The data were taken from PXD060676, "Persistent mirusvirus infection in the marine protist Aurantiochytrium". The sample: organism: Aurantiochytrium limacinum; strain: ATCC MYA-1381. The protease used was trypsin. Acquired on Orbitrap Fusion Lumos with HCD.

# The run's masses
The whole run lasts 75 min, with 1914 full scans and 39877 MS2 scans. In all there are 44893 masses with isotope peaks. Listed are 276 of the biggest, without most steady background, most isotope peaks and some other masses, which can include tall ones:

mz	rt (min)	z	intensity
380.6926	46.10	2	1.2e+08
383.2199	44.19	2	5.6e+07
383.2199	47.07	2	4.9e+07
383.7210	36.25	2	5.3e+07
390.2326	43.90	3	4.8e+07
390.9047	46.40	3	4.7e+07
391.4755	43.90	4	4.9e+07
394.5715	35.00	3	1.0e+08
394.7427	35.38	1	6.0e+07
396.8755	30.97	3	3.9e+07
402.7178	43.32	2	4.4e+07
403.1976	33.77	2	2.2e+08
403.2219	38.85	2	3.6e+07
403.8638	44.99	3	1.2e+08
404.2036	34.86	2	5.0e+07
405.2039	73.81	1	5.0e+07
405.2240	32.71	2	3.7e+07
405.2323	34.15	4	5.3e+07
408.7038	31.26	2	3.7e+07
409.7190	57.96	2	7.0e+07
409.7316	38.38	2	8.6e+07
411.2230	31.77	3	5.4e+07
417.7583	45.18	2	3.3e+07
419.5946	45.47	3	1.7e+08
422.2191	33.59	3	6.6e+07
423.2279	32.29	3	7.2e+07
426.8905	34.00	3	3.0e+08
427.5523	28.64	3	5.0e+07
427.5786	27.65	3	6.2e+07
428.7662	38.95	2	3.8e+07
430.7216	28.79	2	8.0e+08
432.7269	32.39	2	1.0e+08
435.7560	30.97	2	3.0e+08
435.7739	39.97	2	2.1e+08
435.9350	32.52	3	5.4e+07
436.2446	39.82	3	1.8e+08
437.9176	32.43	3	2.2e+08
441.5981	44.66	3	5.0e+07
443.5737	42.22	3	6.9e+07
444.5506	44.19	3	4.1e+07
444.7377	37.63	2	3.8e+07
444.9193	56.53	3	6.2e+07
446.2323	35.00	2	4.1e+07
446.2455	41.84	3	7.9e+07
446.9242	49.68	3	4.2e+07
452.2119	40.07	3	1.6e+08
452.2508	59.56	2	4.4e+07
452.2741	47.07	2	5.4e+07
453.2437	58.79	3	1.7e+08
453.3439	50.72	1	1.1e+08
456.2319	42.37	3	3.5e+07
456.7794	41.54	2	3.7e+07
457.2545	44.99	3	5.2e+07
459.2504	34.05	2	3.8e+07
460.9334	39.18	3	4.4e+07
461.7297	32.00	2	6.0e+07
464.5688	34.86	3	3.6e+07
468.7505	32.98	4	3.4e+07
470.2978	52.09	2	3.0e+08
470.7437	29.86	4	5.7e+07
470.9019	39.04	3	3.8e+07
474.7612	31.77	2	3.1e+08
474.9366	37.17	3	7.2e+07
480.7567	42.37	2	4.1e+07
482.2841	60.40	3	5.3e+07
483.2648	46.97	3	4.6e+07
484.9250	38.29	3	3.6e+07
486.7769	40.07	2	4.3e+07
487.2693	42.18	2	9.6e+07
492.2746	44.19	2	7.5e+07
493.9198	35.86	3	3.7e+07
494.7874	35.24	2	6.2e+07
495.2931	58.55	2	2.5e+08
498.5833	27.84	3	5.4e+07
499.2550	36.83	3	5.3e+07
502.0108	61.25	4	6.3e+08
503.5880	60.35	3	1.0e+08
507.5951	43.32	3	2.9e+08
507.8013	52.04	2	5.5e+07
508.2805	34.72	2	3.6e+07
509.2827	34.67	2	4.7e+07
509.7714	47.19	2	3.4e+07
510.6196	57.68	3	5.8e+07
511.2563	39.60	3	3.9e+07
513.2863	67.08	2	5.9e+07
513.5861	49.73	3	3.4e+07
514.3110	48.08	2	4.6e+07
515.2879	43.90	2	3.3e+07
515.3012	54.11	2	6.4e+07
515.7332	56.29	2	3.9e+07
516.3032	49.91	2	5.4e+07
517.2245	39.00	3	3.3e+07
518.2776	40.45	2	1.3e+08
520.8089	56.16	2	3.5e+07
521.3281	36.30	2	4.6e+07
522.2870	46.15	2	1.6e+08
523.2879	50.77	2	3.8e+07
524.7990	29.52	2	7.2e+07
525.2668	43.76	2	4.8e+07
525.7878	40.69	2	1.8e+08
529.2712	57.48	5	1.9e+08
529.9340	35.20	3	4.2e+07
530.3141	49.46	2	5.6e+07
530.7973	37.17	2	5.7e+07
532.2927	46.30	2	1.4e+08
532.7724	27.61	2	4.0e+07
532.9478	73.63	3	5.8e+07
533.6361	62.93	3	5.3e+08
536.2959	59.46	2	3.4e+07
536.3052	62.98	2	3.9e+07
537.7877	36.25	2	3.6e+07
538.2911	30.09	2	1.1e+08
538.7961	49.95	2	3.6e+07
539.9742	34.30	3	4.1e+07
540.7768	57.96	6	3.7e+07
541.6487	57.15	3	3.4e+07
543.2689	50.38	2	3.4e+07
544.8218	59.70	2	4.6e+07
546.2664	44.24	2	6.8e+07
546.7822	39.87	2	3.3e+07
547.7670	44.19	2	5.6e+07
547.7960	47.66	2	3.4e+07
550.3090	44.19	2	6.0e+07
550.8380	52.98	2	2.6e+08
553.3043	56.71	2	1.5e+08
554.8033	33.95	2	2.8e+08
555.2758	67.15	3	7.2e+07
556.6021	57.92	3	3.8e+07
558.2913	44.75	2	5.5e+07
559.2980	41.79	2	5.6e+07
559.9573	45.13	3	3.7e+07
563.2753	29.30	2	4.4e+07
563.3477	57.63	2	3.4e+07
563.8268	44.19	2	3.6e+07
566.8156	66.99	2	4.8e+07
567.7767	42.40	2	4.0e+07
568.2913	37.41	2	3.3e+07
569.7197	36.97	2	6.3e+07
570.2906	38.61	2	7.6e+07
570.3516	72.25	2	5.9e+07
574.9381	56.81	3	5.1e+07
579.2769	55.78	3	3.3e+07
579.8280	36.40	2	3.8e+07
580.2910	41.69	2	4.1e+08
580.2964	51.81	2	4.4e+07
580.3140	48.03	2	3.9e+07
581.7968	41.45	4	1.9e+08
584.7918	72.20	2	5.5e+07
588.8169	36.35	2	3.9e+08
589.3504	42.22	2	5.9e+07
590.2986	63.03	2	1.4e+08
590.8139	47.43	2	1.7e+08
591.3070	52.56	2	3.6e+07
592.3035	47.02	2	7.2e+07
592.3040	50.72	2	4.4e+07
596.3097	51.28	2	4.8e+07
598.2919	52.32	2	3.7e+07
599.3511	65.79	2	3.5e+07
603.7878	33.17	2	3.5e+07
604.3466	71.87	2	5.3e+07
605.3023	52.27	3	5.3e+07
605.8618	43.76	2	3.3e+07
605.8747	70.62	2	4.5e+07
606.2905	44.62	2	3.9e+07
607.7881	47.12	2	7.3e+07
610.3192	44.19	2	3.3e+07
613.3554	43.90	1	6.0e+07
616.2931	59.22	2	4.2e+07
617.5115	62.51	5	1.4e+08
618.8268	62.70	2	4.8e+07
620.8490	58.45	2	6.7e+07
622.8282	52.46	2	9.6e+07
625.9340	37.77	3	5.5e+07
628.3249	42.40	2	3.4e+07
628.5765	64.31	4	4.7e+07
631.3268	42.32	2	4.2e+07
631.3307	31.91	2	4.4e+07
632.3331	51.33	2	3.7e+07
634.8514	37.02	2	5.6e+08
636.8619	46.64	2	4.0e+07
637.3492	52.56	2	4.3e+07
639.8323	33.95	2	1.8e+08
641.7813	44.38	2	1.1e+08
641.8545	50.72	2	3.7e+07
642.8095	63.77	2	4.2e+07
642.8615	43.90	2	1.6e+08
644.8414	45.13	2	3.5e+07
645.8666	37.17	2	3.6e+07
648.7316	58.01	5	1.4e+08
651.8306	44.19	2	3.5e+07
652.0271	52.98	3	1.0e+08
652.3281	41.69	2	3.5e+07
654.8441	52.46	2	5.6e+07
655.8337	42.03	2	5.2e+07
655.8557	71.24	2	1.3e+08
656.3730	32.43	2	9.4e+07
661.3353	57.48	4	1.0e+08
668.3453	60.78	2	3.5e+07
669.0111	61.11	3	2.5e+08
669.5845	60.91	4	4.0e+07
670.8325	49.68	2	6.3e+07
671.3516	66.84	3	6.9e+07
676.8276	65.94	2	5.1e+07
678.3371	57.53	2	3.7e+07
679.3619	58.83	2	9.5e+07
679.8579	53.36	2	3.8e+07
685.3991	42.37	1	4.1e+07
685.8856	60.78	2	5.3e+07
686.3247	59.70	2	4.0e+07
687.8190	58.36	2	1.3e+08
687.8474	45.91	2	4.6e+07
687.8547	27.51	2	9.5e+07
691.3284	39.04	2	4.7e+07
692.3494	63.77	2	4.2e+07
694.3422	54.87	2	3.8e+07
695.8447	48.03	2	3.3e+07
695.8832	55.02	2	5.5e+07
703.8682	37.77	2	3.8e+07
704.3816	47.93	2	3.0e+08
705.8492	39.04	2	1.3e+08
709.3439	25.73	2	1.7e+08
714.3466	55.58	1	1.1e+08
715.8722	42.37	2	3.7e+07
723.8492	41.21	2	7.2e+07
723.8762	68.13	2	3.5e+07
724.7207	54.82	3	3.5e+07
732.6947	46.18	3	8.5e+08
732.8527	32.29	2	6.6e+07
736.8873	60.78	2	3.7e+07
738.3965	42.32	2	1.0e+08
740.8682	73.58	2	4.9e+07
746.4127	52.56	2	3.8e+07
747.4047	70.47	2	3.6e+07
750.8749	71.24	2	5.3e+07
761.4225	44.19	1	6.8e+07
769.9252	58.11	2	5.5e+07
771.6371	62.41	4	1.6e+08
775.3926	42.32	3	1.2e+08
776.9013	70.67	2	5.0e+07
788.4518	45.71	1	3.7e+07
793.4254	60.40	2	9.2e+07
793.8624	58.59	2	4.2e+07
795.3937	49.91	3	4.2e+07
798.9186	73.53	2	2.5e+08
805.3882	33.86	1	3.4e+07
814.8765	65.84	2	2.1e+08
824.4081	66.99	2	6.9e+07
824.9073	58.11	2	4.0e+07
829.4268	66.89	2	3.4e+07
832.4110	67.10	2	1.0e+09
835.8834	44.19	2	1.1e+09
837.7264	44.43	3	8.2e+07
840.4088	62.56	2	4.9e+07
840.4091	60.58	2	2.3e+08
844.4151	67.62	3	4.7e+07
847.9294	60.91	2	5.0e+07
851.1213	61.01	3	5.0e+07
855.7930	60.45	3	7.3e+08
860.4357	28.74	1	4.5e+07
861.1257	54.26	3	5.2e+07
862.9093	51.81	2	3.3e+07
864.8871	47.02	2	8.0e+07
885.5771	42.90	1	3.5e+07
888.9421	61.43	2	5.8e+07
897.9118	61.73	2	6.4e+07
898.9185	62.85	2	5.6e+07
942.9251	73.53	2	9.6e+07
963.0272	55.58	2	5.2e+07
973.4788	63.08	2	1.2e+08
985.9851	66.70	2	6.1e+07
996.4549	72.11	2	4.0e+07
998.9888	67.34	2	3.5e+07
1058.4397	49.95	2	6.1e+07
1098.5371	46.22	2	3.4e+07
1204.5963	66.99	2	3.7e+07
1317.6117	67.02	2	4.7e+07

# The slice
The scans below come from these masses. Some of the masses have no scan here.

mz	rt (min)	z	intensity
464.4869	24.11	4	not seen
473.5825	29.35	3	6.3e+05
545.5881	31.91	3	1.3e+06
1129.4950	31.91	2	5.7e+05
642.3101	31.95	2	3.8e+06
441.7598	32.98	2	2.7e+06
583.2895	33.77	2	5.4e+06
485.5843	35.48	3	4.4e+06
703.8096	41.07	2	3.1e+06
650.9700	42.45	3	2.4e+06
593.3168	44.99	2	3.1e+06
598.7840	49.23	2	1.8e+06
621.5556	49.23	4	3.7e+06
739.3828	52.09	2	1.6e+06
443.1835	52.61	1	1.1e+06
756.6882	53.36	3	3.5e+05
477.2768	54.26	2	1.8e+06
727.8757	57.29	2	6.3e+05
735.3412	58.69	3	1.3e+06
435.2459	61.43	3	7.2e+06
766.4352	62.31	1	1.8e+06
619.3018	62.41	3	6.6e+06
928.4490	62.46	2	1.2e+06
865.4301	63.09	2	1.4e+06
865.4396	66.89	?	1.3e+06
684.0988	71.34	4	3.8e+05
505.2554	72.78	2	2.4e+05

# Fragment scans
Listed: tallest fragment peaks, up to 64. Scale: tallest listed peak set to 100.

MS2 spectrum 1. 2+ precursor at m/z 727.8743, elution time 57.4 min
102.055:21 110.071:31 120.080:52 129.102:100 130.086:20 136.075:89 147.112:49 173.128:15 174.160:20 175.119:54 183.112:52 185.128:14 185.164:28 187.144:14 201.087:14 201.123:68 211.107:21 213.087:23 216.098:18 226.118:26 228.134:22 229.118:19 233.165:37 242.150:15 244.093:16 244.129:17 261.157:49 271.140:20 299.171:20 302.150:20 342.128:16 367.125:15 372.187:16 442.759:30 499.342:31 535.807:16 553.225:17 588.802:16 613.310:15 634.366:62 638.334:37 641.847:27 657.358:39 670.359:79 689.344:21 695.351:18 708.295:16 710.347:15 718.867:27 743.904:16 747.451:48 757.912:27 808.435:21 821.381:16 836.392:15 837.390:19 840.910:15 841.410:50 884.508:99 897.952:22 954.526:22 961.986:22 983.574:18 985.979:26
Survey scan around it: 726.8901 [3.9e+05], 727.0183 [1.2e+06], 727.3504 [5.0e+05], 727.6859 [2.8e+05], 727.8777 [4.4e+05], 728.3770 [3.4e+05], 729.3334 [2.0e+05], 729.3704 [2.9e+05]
Fragment ions:
- y1 +R, 175.119
- y5, 634.366
- y6 +L, 747.451
- y7 +H, 884.508
- y7++, 442.759
- y8 +V, 983.574
- y9++ +S, 535.807
- y11++ +PD, 641.847
- y12++ +G, 670.359
- b7, 708.295
- b8 +L, 821.381
- b4-H2O, 367.125
- b6-H2O, 553.225
- prec-H2O++, 718.867
- H immonium, 110.071
- F immonium, 120.080
Match: DGPDSVHLFQIAR, 99%

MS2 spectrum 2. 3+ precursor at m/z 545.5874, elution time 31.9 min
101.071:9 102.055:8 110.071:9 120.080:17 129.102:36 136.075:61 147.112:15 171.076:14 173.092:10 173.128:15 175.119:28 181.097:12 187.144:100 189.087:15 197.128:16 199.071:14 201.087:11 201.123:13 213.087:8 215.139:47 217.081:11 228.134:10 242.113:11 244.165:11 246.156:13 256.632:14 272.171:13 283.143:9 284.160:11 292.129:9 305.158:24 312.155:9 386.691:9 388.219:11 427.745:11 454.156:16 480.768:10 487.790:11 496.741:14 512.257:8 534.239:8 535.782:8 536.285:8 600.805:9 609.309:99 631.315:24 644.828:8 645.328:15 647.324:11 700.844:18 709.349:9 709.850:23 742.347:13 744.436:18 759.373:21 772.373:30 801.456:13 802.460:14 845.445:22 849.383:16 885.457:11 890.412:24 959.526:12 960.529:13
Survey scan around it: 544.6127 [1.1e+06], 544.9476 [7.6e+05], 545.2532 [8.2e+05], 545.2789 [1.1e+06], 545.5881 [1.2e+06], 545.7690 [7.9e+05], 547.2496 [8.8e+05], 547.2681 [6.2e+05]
Fragment ions:
- y1 +R, 175.119
- y2 +A, 246.156
- y4 +HE, 512.257
- y4++, 256.632
- y5 +P, 609.309
- y5++, 305.158
- y6 +Y, 772.373
- y6++, 386.691
- y7 +L, 885.457
- b2 +ES, 217.081
- b2-H2O, 199.071
- a1, 102.055
- a2, 189.087
- H immonium, 110.071
- Y immonium, 136.075
Match: ESDGTASTLYPHEAR with an M+1 precursor, 99%

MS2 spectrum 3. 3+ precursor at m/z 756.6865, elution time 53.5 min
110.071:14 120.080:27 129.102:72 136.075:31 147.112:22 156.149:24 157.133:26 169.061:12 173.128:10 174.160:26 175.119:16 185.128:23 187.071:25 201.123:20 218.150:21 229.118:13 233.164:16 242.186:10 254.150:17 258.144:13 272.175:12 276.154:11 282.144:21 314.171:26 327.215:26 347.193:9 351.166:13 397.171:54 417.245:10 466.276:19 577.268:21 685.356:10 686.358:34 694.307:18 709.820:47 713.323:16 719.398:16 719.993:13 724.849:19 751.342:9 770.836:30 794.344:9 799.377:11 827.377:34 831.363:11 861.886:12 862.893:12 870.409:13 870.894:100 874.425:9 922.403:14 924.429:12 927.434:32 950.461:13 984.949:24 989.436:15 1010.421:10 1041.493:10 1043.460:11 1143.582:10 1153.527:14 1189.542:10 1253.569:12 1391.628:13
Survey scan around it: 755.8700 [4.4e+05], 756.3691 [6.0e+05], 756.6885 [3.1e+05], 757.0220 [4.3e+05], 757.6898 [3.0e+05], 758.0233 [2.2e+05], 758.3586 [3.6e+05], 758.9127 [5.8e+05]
Fragment ions:
- y1 +K, 147.112
- y2 +E, 276.154
- y7, 924.429
- y11++, 713.323
- y12++ +D, 770.836
- y13++ +L, 827.377
- y14++ +S, 870.894
- y15++ +L, 927.434
- y16++ +D, 984.949
- y17++ +L, 1041.493
- b2 +EG, 187.071
- y1-H2O, 129.102
- y2-H2O, 258.144
- y14-H2O++, 861.886
- b2-H2O, 169.061
- b3-H2O, 282.144
- b4-H2O, 397.171
- F immonium, 120.080
Match: EGLDLSLDEDEKKN[Deamidated]FEEEK, 90%

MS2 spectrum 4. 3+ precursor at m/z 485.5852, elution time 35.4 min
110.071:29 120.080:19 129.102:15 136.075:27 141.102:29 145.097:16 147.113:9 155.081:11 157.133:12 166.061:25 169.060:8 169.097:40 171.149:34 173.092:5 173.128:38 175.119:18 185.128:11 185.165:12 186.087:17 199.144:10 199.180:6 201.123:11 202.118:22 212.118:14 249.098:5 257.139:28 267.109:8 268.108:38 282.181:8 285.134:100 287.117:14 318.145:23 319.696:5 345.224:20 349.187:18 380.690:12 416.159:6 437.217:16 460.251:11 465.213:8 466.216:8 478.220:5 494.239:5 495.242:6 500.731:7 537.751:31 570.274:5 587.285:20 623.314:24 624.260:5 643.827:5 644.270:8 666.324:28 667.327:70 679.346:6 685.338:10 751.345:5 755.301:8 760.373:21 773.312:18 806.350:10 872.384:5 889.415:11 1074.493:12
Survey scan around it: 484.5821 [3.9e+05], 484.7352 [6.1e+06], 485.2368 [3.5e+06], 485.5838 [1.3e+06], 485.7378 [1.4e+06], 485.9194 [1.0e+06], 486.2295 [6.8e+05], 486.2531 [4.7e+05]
Fragment ions:
- y1 +R, 175.119
- y3 +VA, 345.224
- y4 +D, 460.251
- y5 +Y, 623.314
- y6 +H, 760.373
- y6++, 380.690
- y7 +E, 889.415
- y9 +GQ, 1074.493
- y9++, 537.751
- y10++ +V, 587.285
- y11++ +I, 643.827
- y12++ +A, 679.346
- b2 +PA, 169.097
- b3 +I, 282.181
- y7-NH3, 872.384
- y8-NH3++, 500.731
- a2, 141.102
- int(HYD), 416.159
- H immonium, 110.071
- Y immonium, 136.075
Match: PAIVGQEHYDVAR, 99%

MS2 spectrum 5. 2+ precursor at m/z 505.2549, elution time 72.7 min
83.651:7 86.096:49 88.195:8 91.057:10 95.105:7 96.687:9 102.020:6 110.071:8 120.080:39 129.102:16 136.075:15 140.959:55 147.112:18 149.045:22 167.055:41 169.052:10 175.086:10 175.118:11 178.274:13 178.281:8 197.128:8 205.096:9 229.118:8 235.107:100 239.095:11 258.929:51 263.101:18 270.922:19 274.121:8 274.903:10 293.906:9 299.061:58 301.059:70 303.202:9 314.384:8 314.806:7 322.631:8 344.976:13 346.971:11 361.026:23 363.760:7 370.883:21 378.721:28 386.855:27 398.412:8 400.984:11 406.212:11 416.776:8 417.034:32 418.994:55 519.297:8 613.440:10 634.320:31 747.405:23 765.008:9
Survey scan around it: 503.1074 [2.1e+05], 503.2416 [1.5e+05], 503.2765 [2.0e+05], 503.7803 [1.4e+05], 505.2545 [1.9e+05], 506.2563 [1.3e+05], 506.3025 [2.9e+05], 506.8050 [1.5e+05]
Fragment ions:
- y1 +K, 147.112
- y3 +GV, 303.202
- y4 +C, 406.212
- y5 +L, 519.297
- y6 +D, 634.320
- y7 +L, 747.405
- b2 +DF, 263.101
- y1-H2O, 129.102
- a2, 235.107
- int(LCG), 274.121
- L/I immonium, 86.096
- F immonium, 120.080
Match: DFLDLCGVK, 95%

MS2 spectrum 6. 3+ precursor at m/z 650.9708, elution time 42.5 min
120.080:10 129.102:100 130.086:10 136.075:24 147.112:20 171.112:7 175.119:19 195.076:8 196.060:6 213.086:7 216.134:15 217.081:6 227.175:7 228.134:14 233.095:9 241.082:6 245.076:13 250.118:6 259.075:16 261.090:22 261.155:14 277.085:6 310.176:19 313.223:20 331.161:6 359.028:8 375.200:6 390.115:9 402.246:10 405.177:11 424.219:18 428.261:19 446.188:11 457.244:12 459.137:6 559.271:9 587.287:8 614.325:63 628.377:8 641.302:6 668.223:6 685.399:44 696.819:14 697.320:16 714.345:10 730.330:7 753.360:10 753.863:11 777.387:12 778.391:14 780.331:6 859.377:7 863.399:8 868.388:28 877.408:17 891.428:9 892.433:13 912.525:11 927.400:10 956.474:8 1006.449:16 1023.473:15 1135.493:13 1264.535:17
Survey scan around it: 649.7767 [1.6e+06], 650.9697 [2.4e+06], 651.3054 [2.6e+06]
Fragment ions: nothing assigned
Match: no reliable match

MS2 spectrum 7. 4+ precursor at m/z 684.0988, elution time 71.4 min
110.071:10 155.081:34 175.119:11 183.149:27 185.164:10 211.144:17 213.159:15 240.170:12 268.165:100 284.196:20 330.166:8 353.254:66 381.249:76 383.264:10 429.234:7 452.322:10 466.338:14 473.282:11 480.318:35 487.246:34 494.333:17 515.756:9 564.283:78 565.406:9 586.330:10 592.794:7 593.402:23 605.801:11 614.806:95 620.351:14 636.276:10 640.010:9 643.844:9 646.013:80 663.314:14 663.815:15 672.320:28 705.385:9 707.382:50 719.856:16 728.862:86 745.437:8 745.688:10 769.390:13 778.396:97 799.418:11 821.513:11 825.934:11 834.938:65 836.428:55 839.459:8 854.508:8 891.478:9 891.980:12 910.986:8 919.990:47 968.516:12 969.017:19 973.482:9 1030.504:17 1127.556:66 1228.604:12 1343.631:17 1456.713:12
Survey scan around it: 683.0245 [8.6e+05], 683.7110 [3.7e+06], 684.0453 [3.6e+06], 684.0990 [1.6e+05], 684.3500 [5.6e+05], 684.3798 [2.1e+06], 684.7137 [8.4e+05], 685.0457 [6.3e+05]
Fragment ions: nothing assigned
Match: no peptide assigned

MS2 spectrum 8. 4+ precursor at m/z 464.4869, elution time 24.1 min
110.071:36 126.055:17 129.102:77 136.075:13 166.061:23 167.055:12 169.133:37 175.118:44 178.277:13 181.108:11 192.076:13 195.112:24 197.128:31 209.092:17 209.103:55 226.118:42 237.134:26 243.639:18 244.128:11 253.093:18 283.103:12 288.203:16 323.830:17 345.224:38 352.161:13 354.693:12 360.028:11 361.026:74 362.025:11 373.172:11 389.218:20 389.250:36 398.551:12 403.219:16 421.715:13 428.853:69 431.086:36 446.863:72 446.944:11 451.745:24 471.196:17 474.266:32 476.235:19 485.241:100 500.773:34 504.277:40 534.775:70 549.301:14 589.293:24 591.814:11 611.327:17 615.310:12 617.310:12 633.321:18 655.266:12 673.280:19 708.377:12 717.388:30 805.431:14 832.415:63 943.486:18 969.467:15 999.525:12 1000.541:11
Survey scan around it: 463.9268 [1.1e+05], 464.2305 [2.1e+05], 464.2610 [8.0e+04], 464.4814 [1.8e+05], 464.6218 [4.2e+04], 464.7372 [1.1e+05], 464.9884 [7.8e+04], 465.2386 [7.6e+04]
Fragment ions:
- y1 +R, 175.118
- y2 +I, 288.203
- y3 +G, 345.224
- y4 +E, 474.266
- y5 +D, 589.293
- y6 +K, 717.388
- y7 +D, 832.415
- y8 +H, 969.467
- y8++, 485.241
- y8+++, 323.830
- y9++ +V, 534.775
- b2 +DK, 244.128
- y8-H2O++, 476.235
- b2-H2O, 226.118
- b6-NH3, 655.266
- int(VHD), 352.161
- int(KDE), 373.172
- H immonium, 110.071
Match: DKQGNEIVHDKDEGIR with an M+2 precursor, 90%

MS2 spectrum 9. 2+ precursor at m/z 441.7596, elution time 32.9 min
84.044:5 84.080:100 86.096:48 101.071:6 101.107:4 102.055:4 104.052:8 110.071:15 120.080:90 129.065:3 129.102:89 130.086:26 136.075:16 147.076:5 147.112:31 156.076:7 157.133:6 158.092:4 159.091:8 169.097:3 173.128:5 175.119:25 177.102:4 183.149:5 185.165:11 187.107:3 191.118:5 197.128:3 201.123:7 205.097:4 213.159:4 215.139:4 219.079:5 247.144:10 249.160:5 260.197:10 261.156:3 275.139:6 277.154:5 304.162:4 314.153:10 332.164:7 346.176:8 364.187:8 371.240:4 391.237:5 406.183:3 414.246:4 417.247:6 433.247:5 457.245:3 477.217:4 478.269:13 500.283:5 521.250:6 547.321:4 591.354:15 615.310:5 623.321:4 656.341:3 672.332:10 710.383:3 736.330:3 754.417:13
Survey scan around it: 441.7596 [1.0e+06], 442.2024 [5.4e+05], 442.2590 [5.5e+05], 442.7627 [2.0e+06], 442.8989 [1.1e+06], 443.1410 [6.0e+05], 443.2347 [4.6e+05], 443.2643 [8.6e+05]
Fragment ions:
- y1 +K, 147.112
- y2 +I, 260.197
- y3 +M, 391.237
- y4 +S, 478.269
- y5 +I, 591.354
- y6 +Y, 754.417
- b5, 623.321
- y1-H2O, 129.102
- y1-NH3, 130.086
- b2-NH3, 275.139
- a1, 101.107
- prec-NH3++, 433.247
- int(ISM-H2O), 314.153
- int(ISM), 332.164
- int(YIS-H2O), 346.176
- int(YIS), 364.187
- K-NH3 immonium, 84.080
- L/I immonium, 86.096
- M immonium, 104.052
- Y immonium, 136.075
Match: KYISMIK, 98%

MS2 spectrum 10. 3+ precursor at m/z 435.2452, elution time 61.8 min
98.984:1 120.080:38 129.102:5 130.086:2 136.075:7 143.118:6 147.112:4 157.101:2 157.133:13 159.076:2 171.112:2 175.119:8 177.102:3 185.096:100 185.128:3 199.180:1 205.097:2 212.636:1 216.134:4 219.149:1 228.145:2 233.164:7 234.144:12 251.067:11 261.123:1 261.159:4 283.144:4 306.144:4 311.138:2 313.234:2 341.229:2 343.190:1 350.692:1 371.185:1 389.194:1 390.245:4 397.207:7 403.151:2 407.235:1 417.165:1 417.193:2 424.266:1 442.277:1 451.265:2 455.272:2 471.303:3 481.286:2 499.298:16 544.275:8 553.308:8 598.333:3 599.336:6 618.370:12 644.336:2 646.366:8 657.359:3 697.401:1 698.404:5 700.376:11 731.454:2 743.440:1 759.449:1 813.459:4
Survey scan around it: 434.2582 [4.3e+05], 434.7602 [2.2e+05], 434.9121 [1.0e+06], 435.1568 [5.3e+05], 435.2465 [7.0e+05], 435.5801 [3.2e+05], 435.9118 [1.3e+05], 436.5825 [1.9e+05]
Fragment ions:
- y1 +K, 147.112
- y2 +S, 234.144
- y3 +Y, 397.207
- y4 +F, 544.275
- y5 +L, 657.359
- b2 +RA, 228.145
- b3 +L, 341.229
- b4 +T, 442.277
- b5 +G, 499.298
- b6 +F, 646.366
- b7 +L, 759.449
- y1-H2O, 129.102
- y1-NH3, 130.086
- y2-H2O, 216.134
- b4-H2O, 424.266
- b4-H2O++, 212.636
- b5-H2O, 481.286
- a3, 313.234
- a5, 471.303
- a6, 618.370
- a7, 731.454
- int(TGF), 306.144
- F immonium, 120.080
- Y immonium, 136.075
Match: RALTGFLFYSK with an M+1 precursor, 99%

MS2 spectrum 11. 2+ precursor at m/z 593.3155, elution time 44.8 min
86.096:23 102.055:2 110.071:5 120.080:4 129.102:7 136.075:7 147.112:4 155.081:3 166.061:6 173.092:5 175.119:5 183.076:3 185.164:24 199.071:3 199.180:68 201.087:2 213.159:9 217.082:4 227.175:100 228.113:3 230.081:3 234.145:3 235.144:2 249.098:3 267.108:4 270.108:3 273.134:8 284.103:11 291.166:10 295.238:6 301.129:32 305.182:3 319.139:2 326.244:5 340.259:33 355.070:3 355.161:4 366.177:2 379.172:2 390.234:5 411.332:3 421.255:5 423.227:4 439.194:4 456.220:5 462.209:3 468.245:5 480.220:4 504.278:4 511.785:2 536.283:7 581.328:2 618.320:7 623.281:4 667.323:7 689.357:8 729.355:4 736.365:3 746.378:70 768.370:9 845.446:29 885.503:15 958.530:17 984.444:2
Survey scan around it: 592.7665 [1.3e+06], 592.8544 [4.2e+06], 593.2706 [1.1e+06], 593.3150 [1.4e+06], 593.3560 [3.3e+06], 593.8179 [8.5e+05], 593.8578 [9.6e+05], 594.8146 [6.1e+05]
Fragment ions:
- y1 +K, 147.112
- y3 +TG, 305.182
- y8, 885.503
- y9++ +H, 511.785
- b2 +YH, 301.129
- b6, 768.370
- y1-H2O, 129.102
- b5-H2O++, 319.139
- a2, 273.134
- L/I immonium, 86.096
- E immonium, 102.055
- H immonium, 110.071
- Y immonium, 136.075
Match: YHPEQIITGK, 65%

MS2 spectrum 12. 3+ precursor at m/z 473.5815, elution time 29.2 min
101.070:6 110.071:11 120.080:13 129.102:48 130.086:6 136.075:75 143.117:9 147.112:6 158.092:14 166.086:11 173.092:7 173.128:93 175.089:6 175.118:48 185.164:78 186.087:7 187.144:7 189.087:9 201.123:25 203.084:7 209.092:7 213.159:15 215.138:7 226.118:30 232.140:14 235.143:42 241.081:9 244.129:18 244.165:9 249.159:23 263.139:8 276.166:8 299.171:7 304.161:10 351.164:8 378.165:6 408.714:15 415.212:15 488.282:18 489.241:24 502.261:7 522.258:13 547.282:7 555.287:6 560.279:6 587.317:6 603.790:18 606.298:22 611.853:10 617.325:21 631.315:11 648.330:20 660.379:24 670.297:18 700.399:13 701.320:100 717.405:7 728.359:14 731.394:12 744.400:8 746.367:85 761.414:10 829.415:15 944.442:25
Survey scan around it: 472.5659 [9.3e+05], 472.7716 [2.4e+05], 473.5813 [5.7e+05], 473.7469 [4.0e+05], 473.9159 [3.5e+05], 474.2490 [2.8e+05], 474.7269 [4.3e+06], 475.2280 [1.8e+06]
Fragment ions: nothing assigned
Match: no confident match

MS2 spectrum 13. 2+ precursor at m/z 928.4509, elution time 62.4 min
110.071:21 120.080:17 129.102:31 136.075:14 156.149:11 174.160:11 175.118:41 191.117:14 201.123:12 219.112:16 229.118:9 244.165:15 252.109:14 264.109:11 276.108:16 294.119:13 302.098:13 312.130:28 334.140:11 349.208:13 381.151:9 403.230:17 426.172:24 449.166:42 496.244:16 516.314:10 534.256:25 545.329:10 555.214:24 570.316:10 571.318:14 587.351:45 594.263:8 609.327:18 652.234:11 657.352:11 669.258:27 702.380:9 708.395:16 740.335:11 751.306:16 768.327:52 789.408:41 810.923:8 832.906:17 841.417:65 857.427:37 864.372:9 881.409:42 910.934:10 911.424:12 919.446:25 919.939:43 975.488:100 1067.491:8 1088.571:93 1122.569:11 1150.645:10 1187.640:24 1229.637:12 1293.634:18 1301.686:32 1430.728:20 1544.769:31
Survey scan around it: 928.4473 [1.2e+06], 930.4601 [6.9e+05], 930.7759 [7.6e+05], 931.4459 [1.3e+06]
Fragment ions:
- y3 +TTK, 349.208
- y4 +M[Oxidation], 496.244
- y5 +L, 609.327
- y6 +V, 708.395
- y10, 1122.569
- y12 +GN, 1293.634
- b2 +FA, 219.112
- b3 +D, 334.140
- b4 +D, 449.166
- y1-H2O, 129.102
- y5-CH4SO, 545.329
- y12-CH4SO, 1229.637
- a2, 191.117
- F immonium, 120.080
Match: FADDIGNGEEVVLM[Oxidation]TTK with an M+1 precursor, 90%

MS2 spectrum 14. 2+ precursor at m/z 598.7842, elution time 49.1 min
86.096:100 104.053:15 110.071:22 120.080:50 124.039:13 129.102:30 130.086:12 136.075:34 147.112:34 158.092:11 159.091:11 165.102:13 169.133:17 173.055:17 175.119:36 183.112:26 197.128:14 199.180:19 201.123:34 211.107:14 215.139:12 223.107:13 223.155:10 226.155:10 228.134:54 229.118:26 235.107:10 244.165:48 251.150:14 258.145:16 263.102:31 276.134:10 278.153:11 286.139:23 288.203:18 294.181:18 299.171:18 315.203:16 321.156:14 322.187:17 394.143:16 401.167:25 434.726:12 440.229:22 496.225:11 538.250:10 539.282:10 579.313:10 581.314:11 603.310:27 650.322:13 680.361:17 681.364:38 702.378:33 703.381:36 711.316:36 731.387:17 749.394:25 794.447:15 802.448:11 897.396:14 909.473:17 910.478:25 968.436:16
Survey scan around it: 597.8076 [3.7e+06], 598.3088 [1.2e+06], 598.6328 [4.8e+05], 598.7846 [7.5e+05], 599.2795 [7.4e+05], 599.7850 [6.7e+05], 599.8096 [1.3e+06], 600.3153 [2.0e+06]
Fragment ions:
- y1 +K, 147.112
- y2 +M, 278.153
- y4 +SM, 496.225
- y6 +SQ, 711.316
- y7 +W, 897.396
- y8 +A, 968.436
- b2 +LN, 228.134
- b3 +A, 299.171
- y1-H2O, 129.102
- y1-NH3, 130.086
- b2-NH3, 211.107
- L/I immonium, 86.096
- M immonium, 104.053
- W immonium, 159.091
Match: LNAWSQSMMK with an M+1 precursor, 99%

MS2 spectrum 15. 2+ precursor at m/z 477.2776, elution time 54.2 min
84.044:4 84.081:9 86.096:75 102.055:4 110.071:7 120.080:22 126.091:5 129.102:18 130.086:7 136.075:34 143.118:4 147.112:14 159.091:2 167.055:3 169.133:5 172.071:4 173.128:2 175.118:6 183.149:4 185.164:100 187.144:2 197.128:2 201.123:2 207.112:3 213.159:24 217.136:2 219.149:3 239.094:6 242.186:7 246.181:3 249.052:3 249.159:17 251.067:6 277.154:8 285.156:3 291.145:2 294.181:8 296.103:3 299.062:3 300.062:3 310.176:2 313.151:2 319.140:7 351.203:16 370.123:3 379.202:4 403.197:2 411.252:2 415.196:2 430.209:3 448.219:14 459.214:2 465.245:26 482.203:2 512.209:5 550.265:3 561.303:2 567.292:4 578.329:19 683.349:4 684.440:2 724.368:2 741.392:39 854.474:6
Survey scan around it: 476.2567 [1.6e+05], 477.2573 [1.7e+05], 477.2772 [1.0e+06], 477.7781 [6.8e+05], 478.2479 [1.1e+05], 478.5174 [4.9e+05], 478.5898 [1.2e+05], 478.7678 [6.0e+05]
Fragment ions:
- y1 +K, 147.112
- y2 +F, 294.181
- y3 +G, 351.203
- y4 +N, 465.245
- y5 +I, 578.329
- y6 +Y, 741.392
- y7 +L, 854.474
- b2 +VL, 213.159
- y1-H2O, 129.102
- y1-NH3, 130.086
- y2-NH3, 277.154
- y4-NH3, 448.219
- y5-NH3, 561.303
- y6-NH3, 724.368
- a2, 185.164
- int(NG), 172.071
- int(ING), 285.156
- int(NGF), 319.140
- K-NH3 immonium, 84.081
- L/I immonium, 86.096
- F immonium, 120.080
- Y immonium, 136.075
Match: VLYINGFK, 99%

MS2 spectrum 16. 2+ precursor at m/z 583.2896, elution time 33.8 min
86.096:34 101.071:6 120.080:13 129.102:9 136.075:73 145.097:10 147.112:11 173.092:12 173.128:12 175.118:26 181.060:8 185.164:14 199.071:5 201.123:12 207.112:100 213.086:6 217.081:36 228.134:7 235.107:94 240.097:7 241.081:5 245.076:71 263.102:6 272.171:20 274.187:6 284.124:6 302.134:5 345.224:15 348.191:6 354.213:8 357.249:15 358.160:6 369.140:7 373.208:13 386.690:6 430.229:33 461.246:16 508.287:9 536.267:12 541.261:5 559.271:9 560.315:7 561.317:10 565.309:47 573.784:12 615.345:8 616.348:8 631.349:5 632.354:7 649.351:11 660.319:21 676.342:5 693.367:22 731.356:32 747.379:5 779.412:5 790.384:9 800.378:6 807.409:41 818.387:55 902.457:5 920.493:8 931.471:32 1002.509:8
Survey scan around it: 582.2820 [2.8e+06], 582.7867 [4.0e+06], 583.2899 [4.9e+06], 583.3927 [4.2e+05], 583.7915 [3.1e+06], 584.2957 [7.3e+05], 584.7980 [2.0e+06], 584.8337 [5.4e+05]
Fragment ions:
- y1 +R, 175.118
- y2 +V, 274.187
- y3 +A, 345.224
- y4 +Y, 508.287
- y5 +G, 565.309
- y6 +Q, 693.367
- y7 +N, 807.409
- y8 +I, 920.493
- b2 +DE, 245.076
- b3 +I, 358.160
- y6-NH3, 676.342
- y7-NH3, 790.384
- a2, 217.081
- prec-H2O++, 573.784
- L/I immonium, 86.096
- Q immonium, 101.071
- Y immonium, 136.075
Match: DEINQGYAVR with an M+1 precursor, 99%

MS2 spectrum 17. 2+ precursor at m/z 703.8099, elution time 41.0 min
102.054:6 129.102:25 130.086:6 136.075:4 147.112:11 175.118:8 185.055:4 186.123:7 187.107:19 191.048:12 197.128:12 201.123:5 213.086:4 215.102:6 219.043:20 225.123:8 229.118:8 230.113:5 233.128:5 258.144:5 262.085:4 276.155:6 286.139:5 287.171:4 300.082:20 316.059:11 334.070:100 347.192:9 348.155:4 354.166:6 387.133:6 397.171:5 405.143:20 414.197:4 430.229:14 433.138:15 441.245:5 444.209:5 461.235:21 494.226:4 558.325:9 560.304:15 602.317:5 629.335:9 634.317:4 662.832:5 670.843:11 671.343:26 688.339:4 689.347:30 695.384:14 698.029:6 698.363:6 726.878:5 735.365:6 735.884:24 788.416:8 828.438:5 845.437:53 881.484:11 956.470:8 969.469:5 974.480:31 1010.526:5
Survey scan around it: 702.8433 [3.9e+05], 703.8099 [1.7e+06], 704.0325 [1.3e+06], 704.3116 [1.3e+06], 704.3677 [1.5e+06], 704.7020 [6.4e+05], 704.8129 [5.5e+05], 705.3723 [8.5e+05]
Fragment ions: nothing assigned
Match: none found

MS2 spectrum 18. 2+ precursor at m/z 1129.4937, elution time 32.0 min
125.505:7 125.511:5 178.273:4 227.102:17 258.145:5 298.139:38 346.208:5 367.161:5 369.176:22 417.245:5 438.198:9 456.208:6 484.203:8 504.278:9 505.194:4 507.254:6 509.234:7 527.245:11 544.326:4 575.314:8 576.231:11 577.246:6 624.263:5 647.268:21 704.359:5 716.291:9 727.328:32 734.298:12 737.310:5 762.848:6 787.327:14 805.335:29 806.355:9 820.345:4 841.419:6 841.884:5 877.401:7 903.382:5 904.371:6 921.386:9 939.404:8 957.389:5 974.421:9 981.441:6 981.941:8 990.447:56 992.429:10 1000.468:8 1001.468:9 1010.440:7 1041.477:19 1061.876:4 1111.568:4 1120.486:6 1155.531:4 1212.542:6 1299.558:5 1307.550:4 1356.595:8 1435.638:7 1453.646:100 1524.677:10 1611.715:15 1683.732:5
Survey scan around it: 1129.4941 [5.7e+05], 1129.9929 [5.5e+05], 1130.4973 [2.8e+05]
Fragment ions:
- y3 +AQK, 346.208
- y4 +A, 417.245
- y5 +S, 504.278
- y6 +A, 575.314
- y7 +E, 704.359
- y8 +H, 841.419
- y10 +PC, 1041.477
- y11 +N, 1155.531
- y12 +G, 1212.542
- y14 +GS, 1356.595
- y15 +P, 1453.646
- y15++, 727.328
- y16 +A, 1524.677
- y16++, 762.848
- y17 +S, 1611.715
- y17++, 806.355
- y18++ +A, 841.884
- y19++ +A, 877.401
- y21++ +PE, 990.447
- b4, 505.194
- b5 +A, 576.231
- b6 +A, 647.268
- b7 +S, 734.298
- b8 +A, 805.335
- y2-NH3, 258.145
- y15-H2O, 1435.638
- y21-H2O++, 981.441
- y21-NH3++, 981.941
- b7-H2O, 716.291
- b8-H2O, 787.327
- prec-H2O++, 1120.486
- int(PE), 227.102
- int(PEA), 298.139
- int(PEAA), 369.176
- int(PEAAS), 456.208
- int(PEAASA), 527.245
Match: YDPEAASAPGSGNPCHEASAAQK, 99%

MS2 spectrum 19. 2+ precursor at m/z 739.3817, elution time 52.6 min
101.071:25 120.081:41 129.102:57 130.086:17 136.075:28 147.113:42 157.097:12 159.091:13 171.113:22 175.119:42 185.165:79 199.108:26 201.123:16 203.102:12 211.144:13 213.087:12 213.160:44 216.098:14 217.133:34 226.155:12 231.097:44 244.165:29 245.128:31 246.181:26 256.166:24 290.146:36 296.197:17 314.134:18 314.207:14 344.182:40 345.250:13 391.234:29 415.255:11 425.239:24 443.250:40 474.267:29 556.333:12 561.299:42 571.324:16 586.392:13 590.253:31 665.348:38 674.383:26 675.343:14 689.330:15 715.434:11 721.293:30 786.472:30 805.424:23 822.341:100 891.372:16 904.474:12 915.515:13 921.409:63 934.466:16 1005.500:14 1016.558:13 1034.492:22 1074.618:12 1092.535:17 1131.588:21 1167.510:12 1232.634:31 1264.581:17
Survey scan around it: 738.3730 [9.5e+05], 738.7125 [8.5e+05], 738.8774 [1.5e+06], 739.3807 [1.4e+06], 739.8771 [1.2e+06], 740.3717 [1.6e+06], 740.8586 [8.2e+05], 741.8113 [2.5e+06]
Fragment ions:
- y1 +K, 147.113
- y2 +V, 246.181
- y3 +V, 345.250
- y5 +IQ, 586.392
- y6 +E, 715.434
- y7 +A, 786.472
- y8 +E, 915.515
- y9 +T, 1016.558
- y10 +D, 1131.588
- y11 +T, 1232.634
- y12++ +P, 665.348
- b2 +FP, 245.128
- b8, 891.372
- y1-H2O, 129.102
- y1-NH3, 130.086
- a2, 217.133
- int(PTD), 314.134
- Q immonium, 101.071
- F immonium, 120.081
Match: FPTDTEAEIQVVK with an M+1 precursor, 99%

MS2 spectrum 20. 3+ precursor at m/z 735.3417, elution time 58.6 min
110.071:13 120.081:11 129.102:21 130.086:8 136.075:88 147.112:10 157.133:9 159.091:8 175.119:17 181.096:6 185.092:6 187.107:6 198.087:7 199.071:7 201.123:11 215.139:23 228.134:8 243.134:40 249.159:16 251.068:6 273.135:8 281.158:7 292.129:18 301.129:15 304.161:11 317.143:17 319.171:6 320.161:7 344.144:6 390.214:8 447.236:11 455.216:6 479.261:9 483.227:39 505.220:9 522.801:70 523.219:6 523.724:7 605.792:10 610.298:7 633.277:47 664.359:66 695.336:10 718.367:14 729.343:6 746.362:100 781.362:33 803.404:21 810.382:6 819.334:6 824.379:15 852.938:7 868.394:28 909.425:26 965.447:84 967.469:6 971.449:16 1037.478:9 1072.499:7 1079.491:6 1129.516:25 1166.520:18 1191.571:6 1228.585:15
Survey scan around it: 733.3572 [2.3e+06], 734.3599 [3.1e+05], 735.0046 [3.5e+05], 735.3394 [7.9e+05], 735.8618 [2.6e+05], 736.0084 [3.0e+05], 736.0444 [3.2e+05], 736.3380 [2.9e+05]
Fragment ions:
- y1 +K, 147.112
- y3 +GW, 390.214
- y4 +G, 447.236
- y5 +Y, 610.298
- y7 +GN, 781.362
- y8 +S, 868.394
- y9 +P, 965.447
- y9++, 483.227
- y10 +N, 1079.491
- y11 +S, 1166.520
- b2 +HY, 301.129
- b4 +GF, 505.220
- b5 +Q, 633.277
- b5++, 317.143
- b6 +L, 746.362
- b7 +Y, 909.425
- b7++, 455.216
- b8 +Q, 1037.478
- y1-H2O, 129.102
- y1-NH3, 130.086
- a2, 273.135
- a6, 718.367
- int(PS), 185.092
- int(YQ), 292.129
- H immonium, 110.071
- F immonium, 120.081
- Y immonium, 136.075
- W immonium, 159.091
Match: HYGFQLYQSNPSGNYGGWK with an M+1 precursor, 99%

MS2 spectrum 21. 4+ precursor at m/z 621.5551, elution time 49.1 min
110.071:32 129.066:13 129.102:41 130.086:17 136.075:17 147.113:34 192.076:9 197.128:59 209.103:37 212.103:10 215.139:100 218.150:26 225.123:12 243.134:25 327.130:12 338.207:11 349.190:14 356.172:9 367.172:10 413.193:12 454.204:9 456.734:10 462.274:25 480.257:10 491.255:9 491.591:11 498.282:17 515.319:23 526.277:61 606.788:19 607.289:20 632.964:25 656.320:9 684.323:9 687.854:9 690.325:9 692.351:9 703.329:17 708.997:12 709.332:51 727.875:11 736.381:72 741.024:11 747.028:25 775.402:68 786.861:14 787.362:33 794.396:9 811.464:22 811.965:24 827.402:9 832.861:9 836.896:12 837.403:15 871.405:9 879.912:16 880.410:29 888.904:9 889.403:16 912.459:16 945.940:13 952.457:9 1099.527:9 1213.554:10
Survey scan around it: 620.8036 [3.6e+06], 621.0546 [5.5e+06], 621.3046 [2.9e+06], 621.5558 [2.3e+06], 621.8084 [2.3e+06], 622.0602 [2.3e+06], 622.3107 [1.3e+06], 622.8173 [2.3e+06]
Fragment ions:
- y1 +K, 147.113
- y2 +A, 218.150
- y3 +M, 349.190
- y4 +I, 462.274
- y7 +PTD, 775.402
- y8 +H, 912.459
- y8++, 456.734
- y11++ +NGE, 606.788
- y12++ +V, 656.320
- y15++ +GCT, 786.861
- y17++ +SV, 879.912
- y21+++, 708.997
- b2 +EI, 243.134
- b19++, 952.457
- y1-H2O, 129.102
- y1-NH3, 130.086
- y17-NH3++, 871.405
- b2-H2O, 225.123
- b3-H2O, 338.207
- a2, 215.139
- prec+++, 827.402
- int(GTAH), 367.172
- H immonium, 110.071
- y11++ isotope, 607.289
- y21+++ isotope, 709.332
- y15++ isotope, 787.362
- y17++ isotope, 880.410
Match: EILGTAHSVGCTVNGEHPTDIMAK with an M+3 precursor, 98%

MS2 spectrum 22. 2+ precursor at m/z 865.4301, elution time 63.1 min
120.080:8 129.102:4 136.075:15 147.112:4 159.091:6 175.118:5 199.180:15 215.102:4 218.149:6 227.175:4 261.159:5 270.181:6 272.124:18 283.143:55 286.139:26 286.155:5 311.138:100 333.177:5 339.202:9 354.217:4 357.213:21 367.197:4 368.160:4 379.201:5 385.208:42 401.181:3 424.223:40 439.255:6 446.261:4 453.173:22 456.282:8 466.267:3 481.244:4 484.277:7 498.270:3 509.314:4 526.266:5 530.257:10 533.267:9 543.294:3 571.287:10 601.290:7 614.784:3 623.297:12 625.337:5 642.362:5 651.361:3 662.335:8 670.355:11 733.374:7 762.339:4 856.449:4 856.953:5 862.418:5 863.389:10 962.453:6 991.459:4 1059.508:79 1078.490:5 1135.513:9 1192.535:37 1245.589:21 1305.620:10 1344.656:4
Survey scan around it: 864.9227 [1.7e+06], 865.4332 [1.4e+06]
Fragment ions:
- y1 +K, 147.112
- y2 +A, 218.149
- y3 +D, 333.177
- y4 +L, 446.261
- y6 +SE, 662.335
- y7 +A, 733.374
- y8 +E, 862.418
- y9 +Q[Deamidated], 991.459
- y10 +S, 1078.490
- y11 +G, 1135.513
- y12 +G, 1192.535
- y13 +I, 1305.620
- b2 +YF, 311.138
- b3 +L, 424.223
- y1-H2O, 129.102
- a2, 283.143
- int(LI-CO), 199.180
- int(LI), 227.175
- int(FL), 261.159
- F immonium, 120.080
- Y immonium, 136.075
Match: YFLIGGSQ[Deamidated]EASELDAK with an M+1 precursor, 90%

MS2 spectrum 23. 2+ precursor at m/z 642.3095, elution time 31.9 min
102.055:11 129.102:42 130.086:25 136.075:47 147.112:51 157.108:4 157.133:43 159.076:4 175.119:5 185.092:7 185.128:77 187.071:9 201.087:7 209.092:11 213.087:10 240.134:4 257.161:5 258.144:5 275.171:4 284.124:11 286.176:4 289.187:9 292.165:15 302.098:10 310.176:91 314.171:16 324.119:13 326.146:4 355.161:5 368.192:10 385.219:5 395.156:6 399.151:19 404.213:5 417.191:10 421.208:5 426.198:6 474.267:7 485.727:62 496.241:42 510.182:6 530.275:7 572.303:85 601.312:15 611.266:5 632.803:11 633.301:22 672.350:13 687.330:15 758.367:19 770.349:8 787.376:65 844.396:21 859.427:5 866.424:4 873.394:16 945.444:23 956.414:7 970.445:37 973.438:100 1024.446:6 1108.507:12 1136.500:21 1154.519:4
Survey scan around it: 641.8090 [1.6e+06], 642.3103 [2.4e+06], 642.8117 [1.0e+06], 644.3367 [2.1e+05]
Fragment ions:
- y1 +K, 147.112
- y2 +Y, 310.176
- y4 +GE, 496.241
- y5 +D, 611.266
- y8 +IAA, 866.424
- b3 +RME, 417.191
- b4 +I, 530.275
- b5 +A, 601.312
- b6 +A, 672.350
- b7 +D, 787.376
- b8 +G, 844.396
- b9 +E, 973.438
- b10 +Y, 1136.500
- y1-H2O, 129.102
- y1-NH3, 130.086
- y2-H2O, 292.165
- y3-H2O, 421.208
- b7-NH3, 770.349
- b9-NH3, 956.414
- a9, 945.444
- a10, 1108.507
- prec-H2O++, 632.803
- int(IA-CO), 157.133
- int(AD-CO), 159.076
- int(IA), 185.128
- int(AD), 187.071
- int(DGE), 302.098
- int(EIA), 314.171
- E immonium, 102.055
- Y immonium, 136.075
- prec-H2O++ isotope, 633.301
Match: RMEIAADGEYK with an M+1 precursor, 99%

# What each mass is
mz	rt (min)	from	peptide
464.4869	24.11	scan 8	DKQGNEIVHDKDEGIR with an M+2 precursor
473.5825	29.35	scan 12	no label
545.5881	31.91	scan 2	ESDGTASTLYPHEAR with an M+1 precursor
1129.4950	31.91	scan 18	YDPEAASAPGSGNPCHEASAAQK
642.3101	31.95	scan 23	RMEIAADGEYK with an M+1 precursor
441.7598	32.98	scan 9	KYISMIK
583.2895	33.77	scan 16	DEINQGYAVR with an M+1 precursor
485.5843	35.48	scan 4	PAIVGQEHYDVAR
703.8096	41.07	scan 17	no label
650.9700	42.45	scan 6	no label
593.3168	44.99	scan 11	YHPEQIITGK (uncertain)
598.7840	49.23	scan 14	LNAWSQSMMK with an M+1 precursor
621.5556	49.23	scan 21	EILGTAHSVGCTVNGEHPTDIMAK with an M+3 precursor
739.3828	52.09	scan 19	FPTDTEAEIQVVK with an M+1 precursor
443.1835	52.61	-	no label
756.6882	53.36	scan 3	EGLDLSLDEDEKKN[Deamidated]FEEEK
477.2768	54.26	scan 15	VLYINGFK
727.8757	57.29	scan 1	DGPDSVHLFQIAR
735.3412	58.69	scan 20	HYGFQLYQSNPSGNYGGWK with an M+1 precursor
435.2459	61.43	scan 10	RALTGFLFYSK with an M+1 precursor
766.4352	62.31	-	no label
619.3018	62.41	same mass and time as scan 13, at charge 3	FADDIGNGEEVVLM[Oxidation]TTK with an M+1 precursor
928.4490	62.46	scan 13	FADDIGNGEEVVLM[Oxidation]TTK with an M+1 precursor
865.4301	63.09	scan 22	YFLIGGSQ[Deamidated]EASELDAK with an M+1 precursor
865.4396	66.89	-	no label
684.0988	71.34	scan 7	no label
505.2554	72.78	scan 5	DFLDLCGVK